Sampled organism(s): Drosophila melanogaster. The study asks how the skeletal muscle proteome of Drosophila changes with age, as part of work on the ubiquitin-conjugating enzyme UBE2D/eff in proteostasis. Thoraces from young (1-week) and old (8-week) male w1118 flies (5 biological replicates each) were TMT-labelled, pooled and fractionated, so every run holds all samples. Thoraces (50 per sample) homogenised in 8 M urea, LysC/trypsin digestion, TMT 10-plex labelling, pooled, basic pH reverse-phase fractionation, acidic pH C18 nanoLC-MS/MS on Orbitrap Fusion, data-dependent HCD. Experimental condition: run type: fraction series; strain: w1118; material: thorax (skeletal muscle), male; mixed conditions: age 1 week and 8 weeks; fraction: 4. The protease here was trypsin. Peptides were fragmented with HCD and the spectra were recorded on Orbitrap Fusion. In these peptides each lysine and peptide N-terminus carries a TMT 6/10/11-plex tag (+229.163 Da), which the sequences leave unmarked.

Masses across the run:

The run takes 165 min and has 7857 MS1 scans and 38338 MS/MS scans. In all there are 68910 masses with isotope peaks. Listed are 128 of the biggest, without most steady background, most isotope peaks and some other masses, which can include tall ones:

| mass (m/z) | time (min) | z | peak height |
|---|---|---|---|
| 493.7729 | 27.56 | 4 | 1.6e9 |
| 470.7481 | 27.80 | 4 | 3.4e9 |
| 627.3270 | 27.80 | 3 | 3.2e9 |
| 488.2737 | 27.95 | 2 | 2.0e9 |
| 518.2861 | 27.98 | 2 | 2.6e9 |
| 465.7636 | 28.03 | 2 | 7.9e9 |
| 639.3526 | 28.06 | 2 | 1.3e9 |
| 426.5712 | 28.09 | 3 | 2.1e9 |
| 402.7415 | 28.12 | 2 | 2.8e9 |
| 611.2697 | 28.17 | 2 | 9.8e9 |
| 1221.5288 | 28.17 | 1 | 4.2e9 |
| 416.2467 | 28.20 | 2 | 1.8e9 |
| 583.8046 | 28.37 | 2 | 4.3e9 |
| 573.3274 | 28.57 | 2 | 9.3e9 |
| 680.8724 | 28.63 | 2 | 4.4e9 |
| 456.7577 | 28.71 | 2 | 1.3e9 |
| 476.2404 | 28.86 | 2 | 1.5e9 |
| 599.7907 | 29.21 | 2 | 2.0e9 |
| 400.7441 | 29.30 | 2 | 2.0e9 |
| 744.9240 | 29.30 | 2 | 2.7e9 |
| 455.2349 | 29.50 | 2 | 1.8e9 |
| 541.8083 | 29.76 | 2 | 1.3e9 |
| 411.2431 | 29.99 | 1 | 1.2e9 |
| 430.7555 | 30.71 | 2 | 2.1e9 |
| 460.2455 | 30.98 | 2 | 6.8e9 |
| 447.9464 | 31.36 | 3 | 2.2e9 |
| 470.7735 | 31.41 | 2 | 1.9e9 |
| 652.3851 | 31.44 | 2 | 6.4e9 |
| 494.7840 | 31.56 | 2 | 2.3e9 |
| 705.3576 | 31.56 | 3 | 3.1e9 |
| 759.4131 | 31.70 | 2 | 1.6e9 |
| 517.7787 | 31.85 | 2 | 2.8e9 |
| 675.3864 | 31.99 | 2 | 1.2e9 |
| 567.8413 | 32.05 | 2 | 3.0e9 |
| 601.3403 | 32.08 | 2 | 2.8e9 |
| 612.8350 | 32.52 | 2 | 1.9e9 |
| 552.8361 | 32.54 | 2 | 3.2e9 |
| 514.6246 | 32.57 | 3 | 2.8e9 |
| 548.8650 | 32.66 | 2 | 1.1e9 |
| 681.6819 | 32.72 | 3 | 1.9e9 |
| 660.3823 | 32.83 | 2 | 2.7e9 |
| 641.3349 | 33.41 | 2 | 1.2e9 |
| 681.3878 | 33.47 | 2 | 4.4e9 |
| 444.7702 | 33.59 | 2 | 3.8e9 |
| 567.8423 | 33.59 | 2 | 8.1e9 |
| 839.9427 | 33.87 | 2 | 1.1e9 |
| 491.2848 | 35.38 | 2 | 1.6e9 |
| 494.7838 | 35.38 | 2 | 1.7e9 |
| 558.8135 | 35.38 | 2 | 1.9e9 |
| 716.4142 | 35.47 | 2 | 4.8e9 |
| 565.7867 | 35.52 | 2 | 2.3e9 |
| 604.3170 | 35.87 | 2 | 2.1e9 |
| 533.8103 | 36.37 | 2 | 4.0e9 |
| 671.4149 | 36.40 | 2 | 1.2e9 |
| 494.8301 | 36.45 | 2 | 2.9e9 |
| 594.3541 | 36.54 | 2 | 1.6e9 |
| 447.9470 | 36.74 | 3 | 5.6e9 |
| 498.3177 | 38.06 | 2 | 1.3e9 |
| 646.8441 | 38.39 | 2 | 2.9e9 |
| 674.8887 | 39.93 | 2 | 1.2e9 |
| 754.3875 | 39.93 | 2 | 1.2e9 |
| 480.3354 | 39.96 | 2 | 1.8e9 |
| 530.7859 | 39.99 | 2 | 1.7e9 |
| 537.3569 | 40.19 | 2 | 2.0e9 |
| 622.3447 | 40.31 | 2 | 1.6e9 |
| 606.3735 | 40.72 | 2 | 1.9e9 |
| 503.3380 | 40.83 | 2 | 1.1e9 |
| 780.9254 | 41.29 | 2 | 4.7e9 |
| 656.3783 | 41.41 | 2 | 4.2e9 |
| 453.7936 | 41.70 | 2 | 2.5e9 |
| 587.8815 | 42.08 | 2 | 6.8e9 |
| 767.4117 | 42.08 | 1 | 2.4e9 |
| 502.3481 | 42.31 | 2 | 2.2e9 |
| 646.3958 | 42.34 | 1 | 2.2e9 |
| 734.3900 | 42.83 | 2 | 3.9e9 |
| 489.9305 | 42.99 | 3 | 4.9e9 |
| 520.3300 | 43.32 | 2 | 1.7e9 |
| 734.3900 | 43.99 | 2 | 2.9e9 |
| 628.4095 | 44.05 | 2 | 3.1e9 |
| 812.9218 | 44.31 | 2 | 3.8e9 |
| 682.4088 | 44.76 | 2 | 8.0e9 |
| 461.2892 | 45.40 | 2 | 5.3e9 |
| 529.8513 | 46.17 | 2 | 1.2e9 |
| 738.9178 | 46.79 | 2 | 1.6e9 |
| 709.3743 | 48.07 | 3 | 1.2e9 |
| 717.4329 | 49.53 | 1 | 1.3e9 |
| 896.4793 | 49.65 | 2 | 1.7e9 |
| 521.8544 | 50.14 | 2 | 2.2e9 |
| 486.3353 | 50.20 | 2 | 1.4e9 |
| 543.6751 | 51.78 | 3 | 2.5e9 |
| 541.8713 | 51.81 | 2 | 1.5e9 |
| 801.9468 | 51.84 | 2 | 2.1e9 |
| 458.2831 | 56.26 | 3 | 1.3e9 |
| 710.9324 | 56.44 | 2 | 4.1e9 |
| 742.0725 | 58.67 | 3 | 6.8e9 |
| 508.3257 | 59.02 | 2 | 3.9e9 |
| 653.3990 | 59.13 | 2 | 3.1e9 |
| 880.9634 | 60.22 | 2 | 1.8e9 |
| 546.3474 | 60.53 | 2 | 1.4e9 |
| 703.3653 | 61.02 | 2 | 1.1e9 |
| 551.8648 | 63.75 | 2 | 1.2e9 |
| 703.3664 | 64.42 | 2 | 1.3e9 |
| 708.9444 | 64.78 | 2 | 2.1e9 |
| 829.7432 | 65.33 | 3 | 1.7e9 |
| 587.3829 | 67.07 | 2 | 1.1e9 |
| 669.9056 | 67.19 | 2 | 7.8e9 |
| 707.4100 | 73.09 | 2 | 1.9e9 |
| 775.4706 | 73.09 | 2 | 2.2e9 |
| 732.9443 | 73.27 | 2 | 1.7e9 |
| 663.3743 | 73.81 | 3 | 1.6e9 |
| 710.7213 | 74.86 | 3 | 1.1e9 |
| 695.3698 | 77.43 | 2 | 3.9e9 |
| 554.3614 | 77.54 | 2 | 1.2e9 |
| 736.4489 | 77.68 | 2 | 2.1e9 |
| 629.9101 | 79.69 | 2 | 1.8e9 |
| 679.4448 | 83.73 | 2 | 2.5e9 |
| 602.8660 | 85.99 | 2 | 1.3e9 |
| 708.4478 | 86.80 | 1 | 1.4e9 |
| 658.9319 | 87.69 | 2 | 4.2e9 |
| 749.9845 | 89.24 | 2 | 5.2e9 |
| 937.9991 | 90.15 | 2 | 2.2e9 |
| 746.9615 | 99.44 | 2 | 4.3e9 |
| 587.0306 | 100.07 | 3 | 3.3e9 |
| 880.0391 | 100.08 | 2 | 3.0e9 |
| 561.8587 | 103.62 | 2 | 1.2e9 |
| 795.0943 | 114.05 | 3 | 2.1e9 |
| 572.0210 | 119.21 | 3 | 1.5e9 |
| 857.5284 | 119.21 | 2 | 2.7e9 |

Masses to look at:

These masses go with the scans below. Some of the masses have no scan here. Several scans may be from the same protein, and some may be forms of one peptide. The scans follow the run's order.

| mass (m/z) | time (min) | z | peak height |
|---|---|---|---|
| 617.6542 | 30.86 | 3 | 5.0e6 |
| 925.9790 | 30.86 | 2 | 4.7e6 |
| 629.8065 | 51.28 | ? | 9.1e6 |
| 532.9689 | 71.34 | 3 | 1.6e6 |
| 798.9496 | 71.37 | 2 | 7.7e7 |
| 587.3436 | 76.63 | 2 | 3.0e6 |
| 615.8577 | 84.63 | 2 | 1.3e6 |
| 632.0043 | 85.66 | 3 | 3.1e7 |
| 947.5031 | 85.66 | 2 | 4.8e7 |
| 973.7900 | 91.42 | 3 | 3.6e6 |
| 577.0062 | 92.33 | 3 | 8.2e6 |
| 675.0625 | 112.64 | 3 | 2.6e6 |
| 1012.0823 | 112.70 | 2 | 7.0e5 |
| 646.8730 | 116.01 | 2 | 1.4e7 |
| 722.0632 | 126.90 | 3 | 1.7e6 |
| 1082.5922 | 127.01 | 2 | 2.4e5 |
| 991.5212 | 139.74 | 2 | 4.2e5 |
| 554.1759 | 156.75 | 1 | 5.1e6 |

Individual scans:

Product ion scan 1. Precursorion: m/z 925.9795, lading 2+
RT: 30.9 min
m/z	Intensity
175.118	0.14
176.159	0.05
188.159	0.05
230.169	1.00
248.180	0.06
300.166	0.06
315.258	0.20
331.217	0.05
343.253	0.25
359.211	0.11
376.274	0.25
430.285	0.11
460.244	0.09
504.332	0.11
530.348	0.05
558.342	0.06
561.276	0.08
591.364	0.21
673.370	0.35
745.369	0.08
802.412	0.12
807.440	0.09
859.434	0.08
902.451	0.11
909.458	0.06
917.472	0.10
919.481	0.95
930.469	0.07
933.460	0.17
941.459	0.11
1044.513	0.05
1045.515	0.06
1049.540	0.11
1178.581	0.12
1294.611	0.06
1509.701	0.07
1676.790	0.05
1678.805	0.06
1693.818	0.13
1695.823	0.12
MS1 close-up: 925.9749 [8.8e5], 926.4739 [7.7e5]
Ion assignments: 376.274 = y1+, 504.332 = y2+, 591.364 = y3+, 807.440 = y5+, 1049.540 = y8+, 1178.581 = y9+, 343.253 = b1+, 430.285 = b2+, 558.342 = b3+, 673.370 = b4+, 802.412 = b5+, 859.434 = b6+, 930.469 = b7+, 1044.513 = b8+, 315.258 = a1+, 530.348 = a3+, 230.169 = tag ion, 1045.515 = b8+ M+1
Top candidate: LSQDEGANSESQK 0.99

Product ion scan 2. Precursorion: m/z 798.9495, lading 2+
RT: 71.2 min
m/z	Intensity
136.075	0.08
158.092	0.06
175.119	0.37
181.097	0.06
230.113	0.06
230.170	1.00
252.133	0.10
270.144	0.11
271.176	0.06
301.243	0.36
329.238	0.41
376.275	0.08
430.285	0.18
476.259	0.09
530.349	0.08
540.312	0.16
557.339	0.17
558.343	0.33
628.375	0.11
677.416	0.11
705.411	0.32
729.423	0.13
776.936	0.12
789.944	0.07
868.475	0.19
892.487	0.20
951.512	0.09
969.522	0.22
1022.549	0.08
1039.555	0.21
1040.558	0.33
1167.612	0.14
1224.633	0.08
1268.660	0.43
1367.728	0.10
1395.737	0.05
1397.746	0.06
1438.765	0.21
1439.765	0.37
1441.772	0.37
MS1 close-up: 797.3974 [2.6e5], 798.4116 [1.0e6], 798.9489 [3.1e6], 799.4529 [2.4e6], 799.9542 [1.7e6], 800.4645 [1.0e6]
Ion assignments: 175.119 = y1+, 557.339 = y5+, 628.375 = y6+, 729.423 = y7+, 892.487 = y8+, 1039.555 = y9+, 1167.612 = y10+, 1268.660 = y11+, 329.238 = b1+, 430.285 = b2+, 558.343 = b3+, 705.411 = b4+, 868.475 = b5+, 969.522 = b6+, 1040.558 = b7+, 158.092 = y1-NH3+, 271.176 = y2-NH3+, 540.312 = y5-NH3+, 951.512 = b6-H2O+, 1022.549 = b7-H2O+, 301.243 = a1+, 530.349 = a3+, 677.416 = a4+, 789.944 = prec-H2O++, 230.113 = internal TQ, 252.133 = internal TAP-H2O, 270.144 = internal TAP, 136.075 = imm. Y, 230.170 = tag ion
Top candidate: VTQFYTAPTAIR 0.99

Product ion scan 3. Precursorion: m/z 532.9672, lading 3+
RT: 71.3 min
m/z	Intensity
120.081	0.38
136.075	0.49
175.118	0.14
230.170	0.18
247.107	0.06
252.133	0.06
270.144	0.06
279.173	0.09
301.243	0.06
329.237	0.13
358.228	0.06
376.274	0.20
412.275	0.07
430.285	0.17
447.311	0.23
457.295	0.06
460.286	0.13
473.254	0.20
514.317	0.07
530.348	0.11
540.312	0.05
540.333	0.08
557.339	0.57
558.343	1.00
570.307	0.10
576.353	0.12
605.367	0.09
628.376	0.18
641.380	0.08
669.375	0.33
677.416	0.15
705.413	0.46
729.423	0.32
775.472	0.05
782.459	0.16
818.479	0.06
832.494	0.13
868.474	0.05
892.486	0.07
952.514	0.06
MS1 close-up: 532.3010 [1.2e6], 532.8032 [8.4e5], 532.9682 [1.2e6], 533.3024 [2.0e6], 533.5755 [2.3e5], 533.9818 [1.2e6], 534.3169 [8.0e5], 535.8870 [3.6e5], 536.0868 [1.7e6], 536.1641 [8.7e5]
The same neutral mass as scan 2, in a different charge state and at about the same time. Shared peaks include scan 2's b3+, b4+, b5+, y1+, y5+, y6+, y7+ and y8+.
Ion assignments: 175.118 = y1+, 460.286 = y4+, 557.339 = y5+, 279.173 = y5++, 628.376 = y6+, 729.423 = y7+, 892.486 = y8+, 329.237 = b1+, 430.285 = b2+, 558.343 = b3+, 705.413 = b4+, 868.474 = b5+, 540.312 = y5-NH3+, 412.275 = b2-H2O+, 540.333 = b3-H2O+, 301.243 = a1+, 530.348 = a3+, 677.416 = a4+, 252.133 = internal TAP-H2O, 270.144 = internal TAP, 120.081 = imm. F, 136.075 = imm. Y, 230.170 = tag ion
Top candidate: VTQFYTAPTAIR 0.99

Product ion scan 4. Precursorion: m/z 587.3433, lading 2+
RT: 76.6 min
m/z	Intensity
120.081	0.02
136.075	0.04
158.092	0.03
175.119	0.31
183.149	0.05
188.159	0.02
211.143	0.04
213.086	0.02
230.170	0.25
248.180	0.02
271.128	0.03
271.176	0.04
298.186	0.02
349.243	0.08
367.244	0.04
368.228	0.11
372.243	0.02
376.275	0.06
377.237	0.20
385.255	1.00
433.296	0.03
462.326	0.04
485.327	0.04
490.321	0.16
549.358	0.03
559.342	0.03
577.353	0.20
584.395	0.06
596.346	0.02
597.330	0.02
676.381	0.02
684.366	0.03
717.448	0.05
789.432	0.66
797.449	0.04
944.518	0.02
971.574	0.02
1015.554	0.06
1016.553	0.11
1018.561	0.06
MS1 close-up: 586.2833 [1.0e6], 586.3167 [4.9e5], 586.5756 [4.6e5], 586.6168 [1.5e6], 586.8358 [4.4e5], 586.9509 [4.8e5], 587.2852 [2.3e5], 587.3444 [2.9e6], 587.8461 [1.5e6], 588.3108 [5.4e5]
Ion assignments: 175.119 = y1+, 385.255 = y3+, 597.330 = y5+, 684.366 = y6+, 797.449 = y7+, 377.237 = b1+, 490.321 = b2+, 577.353 = b3+, 789.432 = b5+, 158.092 = y1-NH3+, 271.176 = y2-NH3+, 367.244 = y3-H2O+, 368.228 = y3-NH3+, 559.342 = b3-H2O+, 349.243 = a1+, 462.326 = a2+, 549.358 = a3+, 183.149 = internal PL-CO, 211.143 = internal PL, 213.086 = internal PD, 120.081 = imm. F, 230.170 = tag ion
Top candidate: FLSPDPLR 0.99

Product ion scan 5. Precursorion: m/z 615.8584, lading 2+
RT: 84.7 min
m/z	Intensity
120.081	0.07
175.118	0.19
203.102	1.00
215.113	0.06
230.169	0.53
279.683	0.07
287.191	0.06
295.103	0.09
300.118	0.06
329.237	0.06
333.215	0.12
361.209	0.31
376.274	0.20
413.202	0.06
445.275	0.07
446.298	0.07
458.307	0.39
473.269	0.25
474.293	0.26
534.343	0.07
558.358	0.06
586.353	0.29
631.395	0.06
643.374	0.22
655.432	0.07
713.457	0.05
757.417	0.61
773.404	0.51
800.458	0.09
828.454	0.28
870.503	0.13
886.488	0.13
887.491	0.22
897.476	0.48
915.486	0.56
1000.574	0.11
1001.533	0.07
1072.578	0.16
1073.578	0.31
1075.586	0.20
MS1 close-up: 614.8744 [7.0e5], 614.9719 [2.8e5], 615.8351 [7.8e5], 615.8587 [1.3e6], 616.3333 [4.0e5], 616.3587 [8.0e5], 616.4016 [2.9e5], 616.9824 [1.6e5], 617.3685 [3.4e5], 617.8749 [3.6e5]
Ion assignments: 175.118 = y1+, 458.307 = y4+, 757.417 = y7+, 870.503 = y8+, 361.209 = b1+, 474.293 = b2+, 773.404 = b5+, 886.488 = b6+, 215.113 = y2-NH3+, 333.215 = a1+, 446.298 = a2+, 300.118 = internal PSD, 413.202 = internal LPSD, 230.169 = tag ion
Top candidate: MLPSDILGR 0.99

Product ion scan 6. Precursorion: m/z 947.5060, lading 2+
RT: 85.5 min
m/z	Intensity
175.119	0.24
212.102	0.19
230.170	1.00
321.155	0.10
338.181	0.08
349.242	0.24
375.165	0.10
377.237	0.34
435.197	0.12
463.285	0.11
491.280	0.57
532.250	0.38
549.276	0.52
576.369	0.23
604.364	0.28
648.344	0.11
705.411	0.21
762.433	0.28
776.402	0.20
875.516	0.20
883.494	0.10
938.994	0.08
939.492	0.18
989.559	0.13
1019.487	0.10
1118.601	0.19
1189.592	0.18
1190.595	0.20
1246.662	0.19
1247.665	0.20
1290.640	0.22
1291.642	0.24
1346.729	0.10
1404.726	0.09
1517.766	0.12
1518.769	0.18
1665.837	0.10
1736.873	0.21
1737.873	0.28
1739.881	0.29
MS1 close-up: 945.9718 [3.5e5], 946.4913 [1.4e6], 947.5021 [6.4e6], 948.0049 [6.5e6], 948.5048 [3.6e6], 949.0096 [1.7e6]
Ion assignments: 175.119 = y1+, 338.181 = y2+, 549.276 = y4+, 648.344 = y5+, 776.402 = y6+, 1019.487 = y8+, 1189.592 = y10+, 1290.640 = y11+, 1517.766 = y13+, 377.237 = b1+, 491.280 = b2+, 604.364 = b3+, 705.411 = b4+, 762.433 = b5+, 875.516 = b6+, 989.559 = b7+, 1118.601 = b8+, 1246.662 = b9+, 321.155 = y2-NH3+, 435.197 = y3-NH3+, 532.250 = y4-NH3+, 349.242 = a1+, 463.285 = a2+, 576.369 = a3+, 938.994 = prec-NH3++, 212.102 = internal PN, 375.165 = internal PNY, 230.170 = tag ion, 939.492 = prec-NH3++ M+1, 1190.595 = y10+ M+1, 1247.665 = b9+ M+1, 1291.642 = y11+ M+1, 1518.769 = y13+ M+1
Top candidate: FNLTGLNEQVPNYR 0.99

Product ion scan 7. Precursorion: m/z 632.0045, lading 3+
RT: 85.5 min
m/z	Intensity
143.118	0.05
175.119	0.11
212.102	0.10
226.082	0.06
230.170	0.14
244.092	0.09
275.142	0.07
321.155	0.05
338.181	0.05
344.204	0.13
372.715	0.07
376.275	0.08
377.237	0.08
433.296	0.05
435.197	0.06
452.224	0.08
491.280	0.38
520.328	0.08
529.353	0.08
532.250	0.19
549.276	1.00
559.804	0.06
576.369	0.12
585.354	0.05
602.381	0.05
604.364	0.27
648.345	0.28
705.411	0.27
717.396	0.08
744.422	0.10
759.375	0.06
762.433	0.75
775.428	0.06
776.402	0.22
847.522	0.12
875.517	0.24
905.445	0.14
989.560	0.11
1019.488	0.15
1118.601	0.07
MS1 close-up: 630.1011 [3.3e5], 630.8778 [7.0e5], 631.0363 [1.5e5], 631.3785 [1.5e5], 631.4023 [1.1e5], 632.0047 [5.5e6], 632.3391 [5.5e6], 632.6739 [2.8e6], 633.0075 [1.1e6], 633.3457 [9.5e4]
The same neutral mass as scan 6, in a different charge state and at about the same time. Recurring here: that scan's b7+, b8+, y1+, y2+, y4+, y5+, y6+ and y8+.
Ion assignments: 175.119 = y1+, 338.181 = y2+, 452.224 = y3+, 549.276 = y4+, 275.142 = y4++, 648.345 = y5+, 776.402 = y6+, 905.445 = y7+, 1019.488 = y8+, 377.237 = b1+, 491.280 = b2+, 604.364 = b3+, 705.411 = b4+, 762.433 = b5+, 875.517 = b6+, 989.560 = b7+, 1118.601 = b8+, 321.155 = y2-NH3+, 435.197 = y3-NH3+, 532.250 = y4-NH3+, 744.422 = b5-H2O+, 576.369 = a3+, 847.522 = a6+, 212.102 = internal PN, 226.082 = internal NE-H2O, 244.092 = internal NE, 230.170 = tag ion
Top candidate: FNLTGLNEQVPNYR 0.99

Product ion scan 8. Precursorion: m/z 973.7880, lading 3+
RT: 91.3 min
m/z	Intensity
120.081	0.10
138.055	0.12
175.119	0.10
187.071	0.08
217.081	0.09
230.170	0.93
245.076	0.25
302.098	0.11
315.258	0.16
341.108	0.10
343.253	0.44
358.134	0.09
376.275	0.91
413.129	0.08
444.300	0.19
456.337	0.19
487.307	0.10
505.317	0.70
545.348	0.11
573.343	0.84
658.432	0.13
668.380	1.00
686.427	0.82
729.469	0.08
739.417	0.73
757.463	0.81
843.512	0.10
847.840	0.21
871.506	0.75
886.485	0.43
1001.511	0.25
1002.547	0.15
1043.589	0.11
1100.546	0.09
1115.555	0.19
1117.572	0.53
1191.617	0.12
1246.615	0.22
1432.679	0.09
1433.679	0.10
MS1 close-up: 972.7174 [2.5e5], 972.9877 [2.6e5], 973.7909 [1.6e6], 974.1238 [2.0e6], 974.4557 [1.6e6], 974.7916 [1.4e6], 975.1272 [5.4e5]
Ion assignments: 376.275 = y1+, 505.317 = y2+, 668.380 = y3+, 739.417 = y4+, 886.485 = y5+, 1001.511 = y6+, 1115.555 = y7+, 343.253 = b1+, 444.300 = b2+, 573.343 = b3+, 686.427 = b4+, 757.463 = b5+, 871.506 = b6+, 1002.547 = b7+, 1117.572 = b8+, 1246.615 = b9+, 1432.679 = b11+, 487.307 = y2-H2O+, 1100.546 = b8-NH3+, 315.258 = a1+, 545.348 = a3+, 658.432 = a4+, 729.469 = a5+, 843.512 = a6+, 187.071 = internal EG, 217.081 = internal DE-CO, 245.076 = internal DE, 302.098 = internal DEG, 358.134 = internal QND, 120.081 = imm. F, 230.170 = tag ion, 1433.679 = b11+ M+1
Top candidate: LTELANMDEGEDEQNDFAYEK 0.99

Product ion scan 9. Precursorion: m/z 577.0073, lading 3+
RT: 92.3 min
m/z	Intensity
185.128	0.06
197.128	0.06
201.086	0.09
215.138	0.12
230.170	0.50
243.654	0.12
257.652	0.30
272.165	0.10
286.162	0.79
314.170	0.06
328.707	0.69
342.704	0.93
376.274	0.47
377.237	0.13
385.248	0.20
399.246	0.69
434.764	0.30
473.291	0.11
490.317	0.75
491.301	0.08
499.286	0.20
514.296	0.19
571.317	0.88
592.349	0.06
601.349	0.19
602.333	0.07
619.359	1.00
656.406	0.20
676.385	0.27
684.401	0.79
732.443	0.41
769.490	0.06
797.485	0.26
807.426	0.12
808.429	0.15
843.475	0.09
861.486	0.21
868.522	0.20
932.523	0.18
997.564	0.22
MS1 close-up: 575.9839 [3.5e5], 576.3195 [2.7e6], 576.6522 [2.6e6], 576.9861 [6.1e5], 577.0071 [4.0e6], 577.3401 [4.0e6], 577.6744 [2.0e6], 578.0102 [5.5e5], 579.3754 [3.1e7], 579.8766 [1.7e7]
Ion assignments: 376.274 = y1+, 490.317 = y2+, 619.359 = y3+, 732.443 = y4+, 861.486 = y5+, 932.523 = y6+, 377.237 = b1+, 514.296 = b2+, 257.652 = b2++, 571.317 = b3+, 286.162 = b3++, 684.401 = b4+, 342.704 = b4++, 797.485 = b5+, 399.246 = b5++, 868.522 = b6+, 434.764 = b6++, 997.564 = b7+, 499.286 = b7++, 473.291 = y2-NH3+, 601.349 = y3-H2O+, 602.333 = y3-NH3+, 843.475 = y5-H2O+, 656.406 = a4+, 769.490 = a5+, 185.128 = internal LA, 201.086 = internal AE, 314.170 = internal LAE, 230.170 = tag ion
Top candidate: FHGLLAEIENK 0.99

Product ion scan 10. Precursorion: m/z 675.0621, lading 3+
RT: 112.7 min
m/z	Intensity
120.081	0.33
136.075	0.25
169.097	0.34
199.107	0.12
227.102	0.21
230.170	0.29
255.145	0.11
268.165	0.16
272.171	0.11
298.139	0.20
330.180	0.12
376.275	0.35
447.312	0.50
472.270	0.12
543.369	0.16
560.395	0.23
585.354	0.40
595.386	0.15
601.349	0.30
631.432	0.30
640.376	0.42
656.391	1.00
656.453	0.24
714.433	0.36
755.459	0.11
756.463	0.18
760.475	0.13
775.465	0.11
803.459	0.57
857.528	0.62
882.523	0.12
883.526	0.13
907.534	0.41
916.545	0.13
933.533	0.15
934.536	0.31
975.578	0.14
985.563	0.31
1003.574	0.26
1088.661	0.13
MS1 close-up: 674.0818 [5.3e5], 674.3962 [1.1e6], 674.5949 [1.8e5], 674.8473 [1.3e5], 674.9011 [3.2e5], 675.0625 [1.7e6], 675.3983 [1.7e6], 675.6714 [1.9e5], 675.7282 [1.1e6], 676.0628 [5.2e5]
Ion assignments: 376.275 = y1+, 447.312 = y2+, 560.395 = y3+, 631.432 = y4+, 760.475 = y5+, 857.528 = y6+, 472.270 = b4+, 585.354 = b5+, 656.391 = b6+, 803.459 = b7+, 916.545 = b8+, 1003.574 = b9+, 543.369 = y3-NH3+, 985.563 = b9-H2O+, 775.465 = a7+, 975.578 = a9+, 199.107 = internal PE-CO, 227.102 = internal PE, 298.139 = internal PEA, 120.081 = imm. F, 136.075 = imm. Y, 230.170 = tag ion
Top candidate: GGAGLAFISYPEAIAK 0.90

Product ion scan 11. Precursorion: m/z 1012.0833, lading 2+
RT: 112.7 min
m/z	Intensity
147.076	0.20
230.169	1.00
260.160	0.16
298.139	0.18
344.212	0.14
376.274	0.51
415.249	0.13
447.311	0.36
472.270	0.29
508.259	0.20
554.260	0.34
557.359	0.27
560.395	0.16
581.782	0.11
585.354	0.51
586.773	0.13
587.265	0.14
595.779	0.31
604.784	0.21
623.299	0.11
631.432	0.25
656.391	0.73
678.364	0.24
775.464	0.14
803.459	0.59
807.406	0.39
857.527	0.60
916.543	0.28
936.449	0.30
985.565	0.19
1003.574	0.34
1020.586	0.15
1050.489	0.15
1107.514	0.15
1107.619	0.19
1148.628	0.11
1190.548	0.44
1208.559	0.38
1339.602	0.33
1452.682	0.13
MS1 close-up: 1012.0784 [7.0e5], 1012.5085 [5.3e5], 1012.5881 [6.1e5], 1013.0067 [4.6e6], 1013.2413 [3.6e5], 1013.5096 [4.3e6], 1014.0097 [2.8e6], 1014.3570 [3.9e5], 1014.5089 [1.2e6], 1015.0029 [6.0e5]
Same neutral mass as scan 10, in a different charge state and at about the same time. The peaks in common include that scan's b7+, b8+, b9+, y1+, y2+, y3+, y4+ and y6+.
Ion assignments: 376.274 = y1+, 447.311 = y2+, 560.395 = y3+, 631.432 = y4+, 857.527 = y6+, 1020.586 = y7+, 1107.619 = y8+, 344.212 = b2+, 415.249 = b3+, 472.270 = b4+, 585.354 = b5+, 656.391 = b6+, 803.459 = b7+, 916.543 = b8+, 1003.574 = b9+, 985.565 = b9-H2O+, 1148.628 = b10-H2O+, 557.359 = a5+, 775.464 = a7+, 298.139 = internal PEA, 230.169 = tag ion
Top candidate: GGAGLAFISYPEAIAK 0.99

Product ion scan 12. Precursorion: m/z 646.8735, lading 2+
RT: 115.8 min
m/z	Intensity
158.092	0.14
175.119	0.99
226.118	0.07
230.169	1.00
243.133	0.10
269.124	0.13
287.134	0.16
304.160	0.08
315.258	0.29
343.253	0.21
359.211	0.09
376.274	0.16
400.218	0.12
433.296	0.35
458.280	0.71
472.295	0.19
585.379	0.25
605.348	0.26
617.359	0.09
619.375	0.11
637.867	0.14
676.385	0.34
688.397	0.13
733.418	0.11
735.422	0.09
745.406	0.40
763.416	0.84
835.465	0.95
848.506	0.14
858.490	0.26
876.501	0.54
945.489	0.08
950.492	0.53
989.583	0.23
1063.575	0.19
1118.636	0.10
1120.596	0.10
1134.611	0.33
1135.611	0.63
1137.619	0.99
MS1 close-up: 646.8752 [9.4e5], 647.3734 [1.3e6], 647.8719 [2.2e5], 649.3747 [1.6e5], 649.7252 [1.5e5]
Ion assignments: 175.119 = y1+, 304.160 = y2+, 617.359 = y5+, 688.397 = y6+, 835.465 = y7+, 950.492 = y8+, 343.253 = b1+, 458.280 = b2+, 605.348 = b3+, 676.385 = b4+, 763.416 = b5+, 876.501 = b6+, 989.583 = b7+, 1118.636 = b8+, 158.092 = y1-NH3+, 287.134 = y2-NH3+, 400.218 = y3-NH3+, 745.406 = b5-H2O+, 858.490 = b6-H2O+, 315.258 = a1+, 735.422 = a5+, 848.506 = a6+, 637.867 = prec-H2O++, 243.133 = internal LE, 230.169 = tag ion
Top candidate: IDFASLLER 0.99

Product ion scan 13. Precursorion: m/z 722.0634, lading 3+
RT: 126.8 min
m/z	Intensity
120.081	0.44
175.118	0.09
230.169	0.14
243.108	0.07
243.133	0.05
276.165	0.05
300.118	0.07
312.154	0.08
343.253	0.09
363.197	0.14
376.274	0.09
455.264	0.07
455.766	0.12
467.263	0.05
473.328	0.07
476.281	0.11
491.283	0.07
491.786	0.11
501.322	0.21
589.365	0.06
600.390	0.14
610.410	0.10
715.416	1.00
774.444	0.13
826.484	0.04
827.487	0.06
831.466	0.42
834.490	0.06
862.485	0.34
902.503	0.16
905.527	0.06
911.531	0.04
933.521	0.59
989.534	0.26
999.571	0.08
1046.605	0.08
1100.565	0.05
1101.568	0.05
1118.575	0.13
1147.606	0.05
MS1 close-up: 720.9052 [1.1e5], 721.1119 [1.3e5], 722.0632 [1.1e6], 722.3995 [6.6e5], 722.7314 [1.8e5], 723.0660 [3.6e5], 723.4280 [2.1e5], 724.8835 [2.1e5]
Ion assignments: 175.118 = y1+, 276.165 = y2+, 363.197 = y3+, 476.281 = y4+, 589.365 = y5+, 774.444 = y7+, 831.466 = y8+, 902.503 = y9+, 989.534 = y10+, 1118.575 = y11+, 501.322 = b3+, 600.390 = b4+, 715.416 = b5+, 862.485 = b6+, 933.521 = b7+, 1046.605 = b8+, 1100.565 = y11-H2O+, 473.328 = a3+, 834.490 = a6+, 905.527 = a7+, 243.108 = internal GGQ, 243.133 = internal LE, 120.081 = imm. F, 230.169 = tag ion, 1101.568 = y11-H2O+ M+1
Top candidate: TGLVDFALESAGGQILSTR 0.99

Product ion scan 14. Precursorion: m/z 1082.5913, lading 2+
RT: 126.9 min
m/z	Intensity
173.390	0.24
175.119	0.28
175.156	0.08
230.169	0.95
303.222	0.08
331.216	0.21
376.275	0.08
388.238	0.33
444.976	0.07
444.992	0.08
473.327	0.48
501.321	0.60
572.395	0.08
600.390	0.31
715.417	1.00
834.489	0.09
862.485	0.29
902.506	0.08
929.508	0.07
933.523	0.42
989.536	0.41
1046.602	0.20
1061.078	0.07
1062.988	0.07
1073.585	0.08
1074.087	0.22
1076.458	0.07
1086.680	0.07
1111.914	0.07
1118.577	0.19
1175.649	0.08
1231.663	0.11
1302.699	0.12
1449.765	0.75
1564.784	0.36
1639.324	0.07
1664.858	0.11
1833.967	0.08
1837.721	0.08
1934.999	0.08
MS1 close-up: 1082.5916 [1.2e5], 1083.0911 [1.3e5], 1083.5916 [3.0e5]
The same neutral mass as scan 13, in a different charge state and at about the same time. Shared peaks include scan 13's b5+, b6+, b7+, b8+, y1+, y9+, y10+ and y11+.
Ion assignments: 175.119 = y1+, 902.506 = y9+, 989.536 = y10+, 1118.577 = y11+, 1231.663 = y12+, 1302.699 = y13+, 1449.765 = y14+, 1564.784 = y15+, 1833.967 = y18+, 331.216 = b1+, 388.238 = b2+, 501.321 = b3+, 600.390 = b4+, 715.417 = b5+, 862.485 = b6+, 933.523 = b7+, 1046.602 = b8+, 1175.649 = b9+, 303.222 = a1+, 473.327 = a3+, 572.395 = a4+, 834.489 = a6+, 1073.585 = prec-H2O++, 1074.087 = prec-NH3++, 230.169 = tag ion
Top candidate: TGLVDFALESAGGQILSTR 0.99

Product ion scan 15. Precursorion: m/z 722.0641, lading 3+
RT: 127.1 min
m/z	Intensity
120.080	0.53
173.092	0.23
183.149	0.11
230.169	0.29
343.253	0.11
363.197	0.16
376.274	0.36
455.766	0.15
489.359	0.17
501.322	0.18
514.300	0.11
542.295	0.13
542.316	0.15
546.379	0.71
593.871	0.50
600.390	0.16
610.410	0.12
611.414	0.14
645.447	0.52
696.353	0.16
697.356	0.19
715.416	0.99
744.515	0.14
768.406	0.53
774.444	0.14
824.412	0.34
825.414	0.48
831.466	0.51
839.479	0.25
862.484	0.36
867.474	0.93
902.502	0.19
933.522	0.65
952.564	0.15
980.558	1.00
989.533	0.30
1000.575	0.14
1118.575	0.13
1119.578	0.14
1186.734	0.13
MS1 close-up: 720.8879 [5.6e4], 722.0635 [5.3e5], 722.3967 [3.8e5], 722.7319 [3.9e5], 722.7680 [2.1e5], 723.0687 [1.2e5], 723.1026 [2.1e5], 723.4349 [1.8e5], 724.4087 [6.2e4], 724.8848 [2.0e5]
The same precursor as scan 13 and at about the same time. The peaks in common include that scan's b6+, b7+, y3+, y7+, y8+, y9+, y10+ and y11+.
Ion assignments: 363.197 = y3+, 774.444 = y7+, 831.466 = y8+, 902.502 = y9+, 989.533 = y10+, 1118.575 = y11+, 501.322 = b3+, 600.390 = b4+, 715.416 = b5+, 862.484 = b6+, 933.522 = b7+, 120.080 = imm. F, 230.169 = tag ion, 1119.578 = y11+ M+1
Top candidate: TGLVDFALESAGGQILSTR 0.99

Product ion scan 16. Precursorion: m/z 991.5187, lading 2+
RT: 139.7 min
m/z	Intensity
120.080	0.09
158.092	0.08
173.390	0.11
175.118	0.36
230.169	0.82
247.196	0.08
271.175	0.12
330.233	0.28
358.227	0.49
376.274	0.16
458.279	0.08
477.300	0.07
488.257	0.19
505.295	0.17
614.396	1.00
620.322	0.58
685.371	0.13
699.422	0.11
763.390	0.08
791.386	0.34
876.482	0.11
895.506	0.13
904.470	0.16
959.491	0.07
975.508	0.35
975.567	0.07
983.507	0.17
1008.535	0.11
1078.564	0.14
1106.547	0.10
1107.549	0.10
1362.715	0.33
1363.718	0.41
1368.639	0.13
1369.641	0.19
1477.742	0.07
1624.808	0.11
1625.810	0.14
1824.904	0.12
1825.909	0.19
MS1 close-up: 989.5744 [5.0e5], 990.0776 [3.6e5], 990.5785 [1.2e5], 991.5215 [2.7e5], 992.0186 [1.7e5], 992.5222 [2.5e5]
Ion assignments: 175.118 = y1+, 614.396 = y6+, 1078.564 = y10+, 1362.715 = y13+, 1477.742 = y14+, 1624.808 = y15+, 358.227 = b1+, 505.295 = b2+, 620.322 = b3+, 791.386 = b5+, 904.470 = b6+, 975.508 = b7+, 1106.547 = b8+, 1368.639 = b10+, 158.092 = y1-NH3+, 271.175 = y2-NH3+, 330.233 = a1+, 477.300 = a2+, 763.390 = a5+, 120.080 = imm. F, 230.169 = tag ion, 1107.549 = b8+ M+1, 1363.718 = y13+ M+1, 1369.641 = b10+ M+1, 1625.810 = y15+ M+1
Top candidate: QFDGNLAMFDLAAALR 0.99

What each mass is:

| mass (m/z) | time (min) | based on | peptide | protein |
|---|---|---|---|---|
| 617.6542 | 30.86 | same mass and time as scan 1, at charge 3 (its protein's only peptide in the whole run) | LSQDEGANSESQK | Uncharacterized protein, isoform A (Q9VK42) (rests on one peptide) |
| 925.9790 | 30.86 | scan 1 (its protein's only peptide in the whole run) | LSQDEGANSESQK | Uncharacterized protein, isoform A (Q9VK42) (rests on one peptide) |
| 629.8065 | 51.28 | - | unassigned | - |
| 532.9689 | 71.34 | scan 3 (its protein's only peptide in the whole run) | VTQFYTAPTAIR | AcCoAS (rests on one peptide) |
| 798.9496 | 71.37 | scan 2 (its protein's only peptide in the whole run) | VTQFYTAPTAIR | AcCoAS (rests on one peptide) |
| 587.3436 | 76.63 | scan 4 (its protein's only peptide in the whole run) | FLSPDPLR | Dredd (rests on one peptide) |
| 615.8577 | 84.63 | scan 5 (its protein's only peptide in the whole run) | MLPSDILGR | Venom dipeptidyl peptidase 4 (Q8IR04) (rests on one peptide) |
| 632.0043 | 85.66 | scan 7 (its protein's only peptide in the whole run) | FNLTGLNEQVPNYR | CkIIbeta (rests on one peptide) |
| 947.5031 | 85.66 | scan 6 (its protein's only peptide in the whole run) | FNLTGLNEQVPNYR | CkIIbeta (rests on one peptide) |
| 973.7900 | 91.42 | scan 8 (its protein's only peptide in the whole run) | LTELANMDEGEDEQNDFAYEK | ZnT63C (rests on one peptide) |
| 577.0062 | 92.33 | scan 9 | FHGLLAEIENK | koi |
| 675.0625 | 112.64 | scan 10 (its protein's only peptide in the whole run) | GGAGLAFISYPEAIAK | Transporter (A1Z8V9) (rests on one peptide) |
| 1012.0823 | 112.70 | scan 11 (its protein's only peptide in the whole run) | GGAGLAFISYPEAIAK | Transporter (A1Z8V9) (rests on one peptide) |
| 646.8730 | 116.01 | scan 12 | IDFASLLER | koi |
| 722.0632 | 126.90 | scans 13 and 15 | TGLVDFALESAGGQILSTR | koi |
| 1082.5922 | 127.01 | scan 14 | TGLVDFALESAGGQILSTR | koi |
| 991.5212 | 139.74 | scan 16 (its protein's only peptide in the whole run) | QFDGNLAMFDLAAALR | GH04232p (Q9VPZ5) (rests on one peptide) |
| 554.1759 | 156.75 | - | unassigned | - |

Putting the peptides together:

- Scans 9, 12, 13, 14 and 15: 3 peptides of Klaroid protein (koi, A0A0B4KEE4). These scans cover residues 547-555, 645-655 and 790-808 of its 965 residues.